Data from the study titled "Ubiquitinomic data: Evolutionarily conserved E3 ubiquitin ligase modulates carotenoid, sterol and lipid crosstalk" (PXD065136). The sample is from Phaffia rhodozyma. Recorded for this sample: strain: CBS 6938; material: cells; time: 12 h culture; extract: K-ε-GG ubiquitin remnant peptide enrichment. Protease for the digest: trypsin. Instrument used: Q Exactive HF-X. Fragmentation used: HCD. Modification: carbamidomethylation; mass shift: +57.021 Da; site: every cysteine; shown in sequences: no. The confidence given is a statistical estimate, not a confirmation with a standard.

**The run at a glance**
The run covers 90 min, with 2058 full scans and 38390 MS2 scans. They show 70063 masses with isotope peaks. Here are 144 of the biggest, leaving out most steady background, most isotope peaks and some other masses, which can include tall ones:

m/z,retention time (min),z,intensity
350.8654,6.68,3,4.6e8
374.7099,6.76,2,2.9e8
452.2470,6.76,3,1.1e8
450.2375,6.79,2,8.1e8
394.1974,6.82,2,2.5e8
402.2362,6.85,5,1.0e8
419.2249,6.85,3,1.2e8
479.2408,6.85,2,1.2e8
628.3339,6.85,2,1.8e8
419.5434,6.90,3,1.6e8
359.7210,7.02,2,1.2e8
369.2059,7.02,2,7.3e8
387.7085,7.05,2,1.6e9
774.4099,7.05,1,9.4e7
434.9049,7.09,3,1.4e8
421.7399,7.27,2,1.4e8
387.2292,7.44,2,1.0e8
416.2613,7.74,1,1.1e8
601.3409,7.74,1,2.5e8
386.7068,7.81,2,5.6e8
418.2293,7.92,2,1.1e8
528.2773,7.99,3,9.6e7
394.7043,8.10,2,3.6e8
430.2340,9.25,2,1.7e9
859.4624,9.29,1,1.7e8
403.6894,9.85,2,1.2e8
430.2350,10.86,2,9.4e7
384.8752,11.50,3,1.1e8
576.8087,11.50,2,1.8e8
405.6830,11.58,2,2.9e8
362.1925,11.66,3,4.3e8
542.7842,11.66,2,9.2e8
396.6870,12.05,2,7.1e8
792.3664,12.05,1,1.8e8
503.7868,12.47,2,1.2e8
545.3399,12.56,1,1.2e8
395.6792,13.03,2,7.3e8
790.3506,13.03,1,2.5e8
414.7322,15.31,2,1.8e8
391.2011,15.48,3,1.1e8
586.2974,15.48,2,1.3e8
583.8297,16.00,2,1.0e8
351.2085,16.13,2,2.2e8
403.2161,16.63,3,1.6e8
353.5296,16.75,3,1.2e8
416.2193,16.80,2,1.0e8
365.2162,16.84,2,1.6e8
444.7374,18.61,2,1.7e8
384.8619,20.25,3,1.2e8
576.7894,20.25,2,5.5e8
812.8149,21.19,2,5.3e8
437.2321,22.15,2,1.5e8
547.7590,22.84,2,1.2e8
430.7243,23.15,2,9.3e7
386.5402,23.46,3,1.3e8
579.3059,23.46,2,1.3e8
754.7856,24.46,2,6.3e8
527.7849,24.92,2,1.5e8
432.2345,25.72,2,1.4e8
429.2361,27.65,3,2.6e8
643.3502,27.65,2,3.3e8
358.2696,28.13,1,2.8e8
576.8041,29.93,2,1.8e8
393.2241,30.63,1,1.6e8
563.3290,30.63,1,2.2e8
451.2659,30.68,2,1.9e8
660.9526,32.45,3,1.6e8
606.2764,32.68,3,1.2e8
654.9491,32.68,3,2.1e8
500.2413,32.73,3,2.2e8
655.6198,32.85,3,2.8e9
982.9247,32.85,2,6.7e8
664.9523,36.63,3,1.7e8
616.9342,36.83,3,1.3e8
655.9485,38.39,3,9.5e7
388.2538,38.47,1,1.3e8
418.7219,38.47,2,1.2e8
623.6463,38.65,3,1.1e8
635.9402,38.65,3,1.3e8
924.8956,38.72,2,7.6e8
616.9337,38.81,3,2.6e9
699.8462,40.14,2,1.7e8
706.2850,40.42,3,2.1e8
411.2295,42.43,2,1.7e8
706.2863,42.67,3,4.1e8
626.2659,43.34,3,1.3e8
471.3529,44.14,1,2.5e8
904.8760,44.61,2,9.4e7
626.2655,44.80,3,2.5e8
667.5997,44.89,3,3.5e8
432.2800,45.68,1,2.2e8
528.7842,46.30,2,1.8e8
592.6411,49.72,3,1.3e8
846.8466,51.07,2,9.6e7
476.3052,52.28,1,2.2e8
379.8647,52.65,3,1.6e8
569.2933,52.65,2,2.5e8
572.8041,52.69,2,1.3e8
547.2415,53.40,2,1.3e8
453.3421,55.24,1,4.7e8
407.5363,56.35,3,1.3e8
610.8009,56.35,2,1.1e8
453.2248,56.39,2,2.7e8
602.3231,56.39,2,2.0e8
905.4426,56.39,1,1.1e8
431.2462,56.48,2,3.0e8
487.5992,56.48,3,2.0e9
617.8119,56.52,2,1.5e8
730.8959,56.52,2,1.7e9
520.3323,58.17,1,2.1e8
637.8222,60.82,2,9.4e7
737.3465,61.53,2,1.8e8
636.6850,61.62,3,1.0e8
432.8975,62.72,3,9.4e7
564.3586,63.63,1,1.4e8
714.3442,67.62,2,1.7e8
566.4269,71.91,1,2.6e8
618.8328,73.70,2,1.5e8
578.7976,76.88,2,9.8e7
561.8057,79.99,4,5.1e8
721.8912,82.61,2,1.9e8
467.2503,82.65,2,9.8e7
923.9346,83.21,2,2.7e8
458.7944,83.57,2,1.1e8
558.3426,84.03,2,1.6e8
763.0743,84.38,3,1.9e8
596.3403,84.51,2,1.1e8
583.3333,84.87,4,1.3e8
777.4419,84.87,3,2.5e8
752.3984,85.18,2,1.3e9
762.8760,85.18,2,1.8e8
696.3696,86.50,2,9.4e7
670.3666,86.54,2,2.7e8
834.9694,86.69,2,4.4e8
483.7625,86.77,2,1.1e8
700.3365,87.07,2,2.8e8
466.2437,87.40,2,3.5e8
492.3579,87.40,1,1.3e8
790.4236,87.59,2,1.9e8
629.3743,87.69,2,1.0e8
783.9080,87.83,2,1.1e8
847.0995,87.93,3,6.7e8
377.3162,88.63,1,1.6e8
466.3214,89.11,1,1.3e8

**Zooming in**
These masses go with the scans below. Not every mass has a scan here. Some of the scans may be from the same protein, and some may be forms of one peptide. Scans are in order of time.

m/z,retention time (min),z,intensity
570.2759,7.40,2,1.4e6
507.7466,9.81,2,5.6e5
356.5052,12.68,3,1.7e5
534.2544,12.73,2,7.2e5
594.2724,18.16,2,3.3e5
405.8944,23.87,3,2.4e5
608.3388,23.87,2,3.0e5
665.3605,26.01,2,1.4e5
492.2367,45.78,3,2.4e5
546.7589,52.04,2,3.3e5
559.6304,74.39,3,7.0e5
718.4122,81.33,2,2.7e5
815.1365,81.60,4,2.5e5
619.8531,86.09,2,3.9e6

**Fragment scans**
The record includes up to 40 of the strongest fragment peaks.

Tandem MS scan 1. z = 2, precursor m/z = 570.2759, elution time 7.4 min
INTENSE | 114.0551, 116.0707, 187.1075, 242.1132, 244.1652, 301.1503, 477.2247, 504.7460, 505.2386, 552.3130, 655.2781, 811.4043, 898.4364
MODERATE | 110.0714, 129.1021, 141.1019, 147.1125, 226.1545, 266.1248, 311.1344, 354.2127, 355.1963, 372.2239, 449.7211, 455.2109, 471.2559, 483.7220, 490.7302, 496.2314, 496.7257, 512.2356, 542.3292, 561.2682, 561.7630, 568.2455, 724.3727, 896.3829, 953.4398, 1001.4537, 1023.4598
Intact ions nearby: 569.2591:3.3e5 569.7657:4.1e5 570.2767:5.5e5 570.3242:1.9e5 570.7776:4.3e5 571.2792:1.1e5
Peak identities: 147.1125 is y1, 244.1652 is y2, 372.2239 is y3, 724.3727 is y6, 811.4043 is y7, 898.4364 is y8, 449.7211 is y8^2, 114.0551 is b1, 242.1132 is b2, 896.3829 is b8, 129.1021 is y1-18, 226.1545 is y2-18, 354.2127 is y3-18, 355.1963 is y3-17, 504.7460 is y9-18^2, 505.2386 is y9-17^2, 311.1344 is b3-18, 301.1503 is a3, 561.2682 is p-18^2, 561.7630 is p-17^2, 266.1248 is internal HQ, 110.0714 is Imm-H
Best candidate: (+42.01)-AQSSNTHQPK
Confidence in the match: 0.99
Other contenders: none close

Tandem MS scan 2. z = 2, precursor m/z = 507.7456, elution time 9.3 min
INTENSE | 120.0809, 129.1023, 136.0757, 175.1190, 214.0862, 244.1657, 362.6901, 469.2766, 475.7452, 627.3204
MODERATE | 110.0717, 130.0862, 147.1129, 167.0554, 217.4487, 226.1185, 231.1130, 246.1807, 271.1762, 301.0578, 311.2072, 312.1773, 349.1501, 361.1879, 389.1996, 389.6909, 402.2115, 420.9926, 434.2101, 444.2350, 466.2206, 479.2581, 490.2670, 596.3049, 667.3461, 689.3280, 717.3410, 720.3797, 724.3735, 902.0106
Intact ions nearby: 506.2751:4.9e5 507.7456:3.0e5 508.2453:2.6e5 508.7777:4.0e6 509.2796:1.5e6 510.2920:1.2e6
Peak identities: 147.1129 is y1, 244.1657 is y2, 469.2766 is y5, 720.3797 is y7, 434.2101 is y8^2, 129.1023 is y1-18, 130.0862 is y1-17, 402.2115 is y8-64^2, 231.1130 is b2-64, 475.7452 is p-64^2, 226.1185 is internal PAG, 110.0717 is Imm-H, 120.0809 is Imm-F
Best candidate: FM(+15.99)NHPAGPK
Confidence in the match: 0.99
Other contenders: none close

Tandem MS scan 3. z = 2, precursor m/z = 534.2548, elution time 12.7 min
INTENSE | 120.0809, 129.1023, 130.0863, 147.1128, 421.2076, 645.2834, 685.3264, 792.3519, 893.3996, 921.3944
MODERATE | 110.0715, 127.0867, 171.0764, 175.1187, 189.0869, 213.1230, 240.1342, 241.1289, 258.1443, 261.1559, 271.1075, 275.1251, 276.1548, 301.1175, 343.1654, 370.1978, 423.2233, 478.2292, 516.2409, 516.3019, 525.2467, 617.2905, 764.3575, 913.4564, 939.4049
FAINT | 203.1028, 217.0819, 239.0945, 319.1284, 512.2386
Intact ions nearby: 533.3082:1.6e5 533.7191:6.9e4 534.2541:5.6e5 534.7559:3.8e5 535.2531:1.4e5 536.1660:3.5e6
Peak identities: 147.1128 is y1, 276.1548 is y2, 423.2233 is y3, 516.2409 is b4, 645.2834 is b5, 792.3519 is b6, 921.3944 is b7, 129.1023 is y1-18, 130.0863 is y1-17, 258.1443 is y2-18, 241.1289 is b2-17, 617.2905 is a5, 764.3575 is a6, 893.3996 is a7, 525.2467 is p-18^2, 120.0809 is Imm-F
Best candidate: TREEEFEK
Confidence in the match: 0.99
Other contenders: none close

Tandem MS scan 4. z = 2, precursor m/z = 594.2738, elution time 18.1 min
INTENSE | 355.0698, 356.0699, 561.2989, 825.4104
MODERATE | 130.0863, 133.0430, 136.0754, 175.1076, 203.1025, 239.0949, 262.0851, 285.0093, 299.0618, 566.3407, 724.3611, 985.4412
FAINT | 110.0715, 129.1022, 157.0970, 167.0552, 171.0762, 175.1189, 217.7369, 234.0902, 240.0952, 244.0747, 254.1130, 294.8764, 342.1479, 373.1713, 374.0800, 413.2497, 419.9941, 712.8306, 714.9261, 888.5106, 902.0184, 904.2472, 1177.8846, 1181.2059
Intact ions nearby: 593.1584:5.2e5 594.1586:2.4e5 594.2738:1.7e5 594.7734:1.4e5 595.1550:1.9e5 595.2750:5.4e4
Peak identities: 175.1189 is y1, 561.2989 is y5, 724.3611 is y6, 825.4104 is y7, 985.4412 is y8, 203.1025 is b2, 175.1076 is a2, 133.0430 is Imm-C(cam), 136.0754 is Imm-Y
Best candidate: TTCTYPTTSR
Confidence in the match: 0.99
Other contenders: none close

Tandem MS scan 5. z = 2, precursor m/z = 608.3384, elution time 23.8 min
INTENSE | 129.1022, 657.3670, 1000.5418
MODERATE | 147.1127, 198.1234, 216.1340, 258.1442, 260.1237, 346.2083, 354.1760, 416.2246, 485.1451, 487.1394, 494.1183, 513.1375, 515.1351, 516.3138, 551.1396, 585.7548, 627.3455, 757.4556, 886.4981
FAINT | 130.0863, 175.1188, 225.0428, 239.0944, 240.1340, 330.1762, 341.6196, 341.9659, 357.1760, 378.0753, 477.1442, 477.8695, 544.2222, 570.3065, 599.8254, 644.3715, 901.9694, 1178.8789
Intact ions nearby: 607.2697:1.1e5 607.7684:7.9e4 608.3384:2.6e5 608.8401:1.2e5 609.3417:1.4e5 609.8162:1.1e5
Peak identities: 147.1127 is y1, 346.2083 is y3, 516.3138 is y5, 644.3715 is y6, 757.4556 is y7, 886.4981 is y8, 1000.5418 is y9, 216.1340 is b2, 330.1762 is b3, 129.1022 is y1-18, 130.0863 is y1-17, 258.1442 is y2-17, 627.3455 is y6-17, 198.1234 is b2-18, 599.8254 is p-17^2, 357.1760 is internal NEL
Best candidate: SKNELQGIAQK
Confidence in the match: 0.99
Other contenders: none close

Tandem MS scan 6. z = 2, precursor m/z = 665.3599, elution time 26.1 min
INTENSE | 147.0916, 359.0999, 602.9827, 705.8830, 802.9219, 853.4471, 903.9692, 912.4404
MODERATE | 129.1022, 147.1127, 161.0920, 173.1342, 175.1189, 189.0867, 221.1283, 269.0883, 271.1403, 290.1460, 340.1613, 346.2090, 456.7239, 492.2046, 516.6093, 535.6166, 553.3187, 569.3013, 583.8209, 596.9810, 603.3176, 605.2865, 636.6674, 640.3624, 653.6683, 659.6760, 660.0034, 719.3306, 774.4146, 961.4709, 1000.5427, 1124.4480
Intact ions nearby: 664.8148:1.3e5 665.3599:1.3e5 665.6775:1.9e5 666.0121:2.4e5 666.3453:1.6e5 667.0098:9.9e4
Compared with scan 5, the neutral mass is about 114.04 Da heavier. The peaks in common include that scan's y1, y3 and y9.
Peak identities: 147.1127 is y1, 346.2090 is y3, 1000.5427 is y9, 129.1022 is y1-18
Best candidate: SK(+114.04)NELQGIAQK
Confidence in the match: 0.90
Other contenders: none close

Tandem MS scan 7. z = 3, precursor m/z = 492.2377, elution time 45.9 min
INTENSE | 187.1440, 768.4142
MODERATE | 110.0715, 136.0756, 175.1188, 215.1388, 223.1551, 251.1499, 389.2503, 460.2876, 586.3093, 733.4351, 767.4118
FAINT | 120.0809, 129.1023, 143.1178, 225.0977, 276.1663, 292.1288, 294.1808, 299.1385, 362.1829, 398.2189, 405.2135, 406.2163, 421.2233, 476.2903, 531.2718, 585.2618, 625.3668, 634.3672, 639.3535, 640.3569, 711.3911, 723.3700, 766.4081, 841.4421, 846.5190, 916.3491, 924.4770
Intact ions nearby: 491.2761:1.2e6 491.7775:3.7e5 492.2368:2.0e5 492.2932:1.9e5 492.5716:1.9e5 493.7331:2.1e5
Peak identities: 175.1188 is y1, 276.1663 is y2, 389.2503 is y3, 460.2876 is y4, 924.4770 is y8, 531.2718 is y9^2, 916.3491 is b7, 299.1385 is a2, 110.0715 is Imm-H, 136.0756 is Imm-Y
Best candidate: YYSHSYDVAITR
Confidence in the match: 0.99
Other contenders: none close

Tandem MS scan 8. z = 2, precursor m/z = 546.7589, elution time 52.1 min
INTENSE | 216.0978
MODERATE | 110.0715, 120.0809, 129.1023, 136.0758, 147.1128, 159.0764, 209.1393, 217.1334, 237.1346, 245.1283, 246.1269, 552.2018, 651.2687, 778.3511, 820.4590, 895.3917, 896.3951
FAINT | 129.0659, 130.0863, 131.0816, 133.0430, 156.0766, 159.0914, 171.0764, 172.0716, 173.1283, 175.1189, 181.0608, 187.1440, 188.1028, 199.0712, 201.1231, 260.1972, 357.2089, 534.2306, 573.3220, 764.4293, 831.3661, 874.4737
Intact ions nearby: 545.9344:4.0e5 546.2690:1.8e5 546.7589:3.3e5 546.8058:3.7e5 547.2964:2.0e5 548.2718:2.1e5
Peak identities: 156.0766 is y1, 534.2306 is y4, 778.3511 is y6, 216.0978 is b2, 199.0712 is b2-17, 188.1028 is a2, 110.0715 is Imm-H, 120.0809 is Imm-F, 136.0758 is Imm-Y
Best candidate: TNVPFYNTH
Confidence in the match: 0.98
Other contenders: none close

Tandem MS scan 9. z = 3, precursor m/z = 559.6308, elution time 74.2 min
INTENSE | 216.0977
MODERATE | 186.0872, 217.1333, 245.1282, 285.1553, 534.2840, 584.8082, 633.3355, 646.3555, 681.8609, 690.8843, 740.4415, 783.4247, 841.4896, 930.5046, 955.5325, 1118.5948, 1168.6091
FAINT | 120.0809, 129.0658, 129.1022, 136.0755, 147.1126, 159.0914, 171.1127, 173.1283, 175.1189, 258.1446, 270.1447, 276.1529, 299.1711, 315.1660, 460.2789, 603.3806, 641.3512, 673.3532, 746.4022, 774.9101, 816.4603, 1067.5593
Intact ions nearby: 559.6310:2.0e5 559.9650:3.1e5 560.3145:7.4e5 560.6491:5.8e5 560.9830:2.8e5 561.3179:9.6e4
Compared with scan 8, the neutral mass is about 584.37 Da heavier. Shared peaks include scan 8's b2. Shifted by that mass: that scan's y1 to 740.4415 (y6 here), y4 to 1118.5948 (y9 here).
Peak identities: 175.1189 is y1, 603.3806 is y5, 740.4415 is y6, 841.4896 is y7, 955.5325 is y8, 1118.5948 is y9, 633.3355 is y10^2, 681.8609 is y11^2, 216.0977 is b2, 315.1660 is b3, 673.3532 is y11-17^2, 217.1333 is internal PF-28, 245.1282 is internal PF, 120.0809 is Imm-F, 136.0755 is Imm-Y
Best candidate: TNVPFYNTHTLLTR
Confidence in the match: 0.99
Other contenders: none close
Another precursor seems to contribute: IGQVITHNAVWALEK [z=3] - 147.1126 is y1, 171.1127 is b2, 276.1529 is y2, 299.1711 is b3, 460.2789 is y4, 646.3555 is y5, 816.4603 is y7, 930.5046 is y8, 1067.5593 is y9, 1168.6091 is y10

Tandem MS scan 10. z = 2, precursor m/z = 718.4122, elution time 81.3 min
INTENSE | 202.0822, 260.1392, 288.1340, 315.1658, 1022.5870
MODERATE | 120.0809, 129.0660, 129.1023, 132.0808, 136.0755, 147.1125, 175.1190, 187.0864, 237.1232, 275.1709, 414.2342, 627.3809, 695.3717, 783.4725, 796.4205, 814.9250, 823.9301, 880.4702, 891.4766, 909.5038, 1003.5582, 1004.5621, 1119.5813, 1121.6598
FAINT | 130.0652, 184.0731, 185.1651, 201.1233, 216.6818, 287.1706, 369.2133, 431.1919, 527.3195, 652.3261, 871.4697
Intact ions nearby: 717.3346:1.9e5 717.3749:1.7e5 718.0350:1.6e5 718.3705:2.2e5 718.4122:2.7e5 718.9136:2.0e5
Peak identities: 147.1125 is y1, 695.3717 is y6, 796.4205 is y7, 909.5038 is y8, 1022.5870 is y9, 1121.6598 is y10, 202.0822 is b2, 315.1658 is b3, 414.2342 is b4, 527.3195 is b5, 129.1023 is y1-18, 184.0731 is b2-18, 287.1706 is a3, 201.1233 is internal VT, 136.0755 is Imm-Y
Best candidate: SNLVILTGYQVTK
Confidence in the match: 0.99
Other contenders: none close

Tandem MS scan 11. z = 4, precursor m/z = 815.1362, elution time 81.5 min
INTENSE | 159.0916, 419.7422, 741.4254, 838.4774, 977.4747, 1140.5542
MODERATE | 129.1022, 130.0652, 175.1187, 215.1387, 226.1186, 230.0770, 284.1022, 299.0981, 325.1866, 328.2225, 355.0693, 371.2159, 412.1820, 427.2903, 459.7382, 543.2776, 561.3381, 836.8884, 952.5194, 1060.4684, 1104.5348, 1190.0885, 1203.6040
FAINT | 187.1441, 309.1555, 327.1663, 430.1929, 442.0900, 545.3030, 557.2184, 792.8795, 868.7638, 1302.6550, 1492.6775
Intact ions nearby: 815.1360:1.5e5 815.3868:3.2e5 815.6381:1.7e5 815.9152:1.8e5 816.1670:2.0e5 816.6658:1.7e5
Peak identities: 175.1187 is y1, 545.3030 is y5, 741.4254 is y7, 371.2159 is y7^2, 838.4774 is y8, 419.7422 is y8^2, 952.5194 is y9, 1492.6775 is b13, 1060.4684 is b19^2, 325.1866 is b4-17, 836.8884 is b15-18^2, 230.0770 is internal ND, 309.1555 is internal NPP, 557.2184 is internal PTEND, 159.0916 is Imm-W
Best candidate: KAAAGDEK(+114.04)GWYSNPTENDAWNPPVALADR
Confidence in the match: 0.55
Other contenders: K(+114.04)AAAGDEKGWYSNPTENDAWNPPVALADR (confidence 0.30)

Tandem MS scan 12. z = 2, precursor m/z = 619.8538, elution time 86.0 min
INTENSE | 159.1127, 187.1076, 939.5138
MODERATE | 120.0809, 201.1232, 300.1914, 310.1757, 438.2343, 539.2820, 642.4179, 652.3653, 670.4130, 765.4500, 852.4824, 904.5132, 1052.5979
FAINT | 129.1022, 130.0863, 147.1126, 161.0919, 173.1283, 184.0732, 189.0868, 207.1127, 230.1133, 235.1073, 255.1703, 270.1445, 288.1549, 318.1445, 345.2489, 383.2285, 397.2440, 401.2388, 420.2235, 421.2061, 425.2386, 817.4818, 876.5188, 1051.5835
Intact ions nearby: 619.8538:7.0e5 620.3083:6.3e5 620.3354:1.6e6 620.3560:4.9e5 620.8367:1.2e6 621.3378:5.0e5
Peak identities: 147.1126 is y1, 310.1757 is y2, 438.2343 is y3, 539.2820 is y4, 652.3653 is y5, 765.4500 is y6, 383.2285 is y6^2, 852.4824 is y7, 939.5138 is y8, 1052.5979 is y9, 187.1076 is b2, 300.1914 is b3, 129.1022 is y1-18, 130.0863 is y1-17, 420.2235 is y3-18, 421.2061 is y3-17, 159.1127 is a2, 173.1283 is internal LS-28, 201.1232 is internal LS, 230.1133 is internal TQ, 270.1445 is internal LSS-18, 288.1549 is internal LSS, 401.2388 is internal LSSL
Best candidate: SVLSSLITQYK
Confidence in the match: 0.99
Other contenders: none close

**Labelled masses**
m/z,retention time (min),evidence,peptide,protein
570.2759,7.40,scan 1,(+42.01)-AQSSNTHQPK,Uncharacterized protein (A0A0F7STC0)
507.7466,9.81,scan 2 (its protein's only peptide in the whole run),FM(+15.99)NHPAGPK,Mitochondrial pyruvate carrier (A0A0F7SQW1) (rests on one peptide)
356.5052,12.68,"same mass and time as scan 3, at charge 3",TREEEFEK,Prefoldin beta-like protein (A0A0F7SM99)
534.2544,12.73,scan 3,TREEEFEK,Prefoldin beta-like protein (A0A0F7SM99)
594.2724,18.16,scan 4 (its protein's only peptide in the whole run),TTCTYPTTSR,"Uncharacterized conserved protein, contains N-recognin-type Zn-finger (A0A0F7SHD0) (rests on one peptide)"
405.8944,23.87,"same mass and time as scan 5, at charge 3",SKNELQGIAQK,Prefoldin beta-like protein (A0A0F7SM99)
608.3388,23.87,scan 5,SKNELQGIAQK,Prefoldin beta-like protein (A0A0F7SM99)
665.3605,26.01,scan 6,SK(+114.04)NELQGIAQK,Prefoldin beta-like protein (A0A0F7SM99)
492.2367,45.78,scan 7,YYSHSYDVAITR,Glucose dehydrogenase/choline dehydrogenase/mandelonitrile lyase (GMC oxidoreductase family) (A0A0F7SQV9)
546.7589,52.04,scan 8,TNVPFYNTH,Rho GTPase-activating protein (A0A0F7SIB0)
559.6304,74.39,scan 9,TNVPFYNTHTLLTR,Rho GTPase-activating protein (A0A0F7SIB0)
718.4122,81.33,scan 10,SNLVILTGYQVTK,Glucose dehydrogenase/choline dehydrogenase/mandelonitrile lyase (GMC oxidoreductase family) (A0A0F7SQV9)
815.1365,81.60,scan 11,KAAAGDEK(+114.04)GWYSNPTENDAWNPPVALADR (site uncertain),Glucose dehydrogenase/choline dehydrogenase/mandelonitrile lyase (GMC oxidoreductase family) (A0A0F7SQV9)
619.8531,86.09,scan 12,SVLSSLITQYK,Prefoldin beta-like protein (A0A0F7SM99)

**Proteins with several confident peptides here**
- Scans 3, 5, 6 and 12: 3 peptides of Prefoldin beta-like protein (A0A0F7SM99, Phaffia rhodozyma). These scans cover residues 18-28 and 87-105 of its 120 residues.
- Scans 7, 10 and 11: 3 peptides of Glucose dehydrogenase/choline dehydrogenase/mandelonitrile lyase (GMC oxidoreductase family) (A0A0F7SQV9, Phaffia rhodozyma). These scans cover residues 286-298, 539-550 and 741-769 of its 854 residues.
- Scans 8 and 9: 2 peptides of Rho GTPase-activating protein (A0A0F7SIB0, Phaffia rhodozyma). These scans cover residues 353-366 of its 492 residues.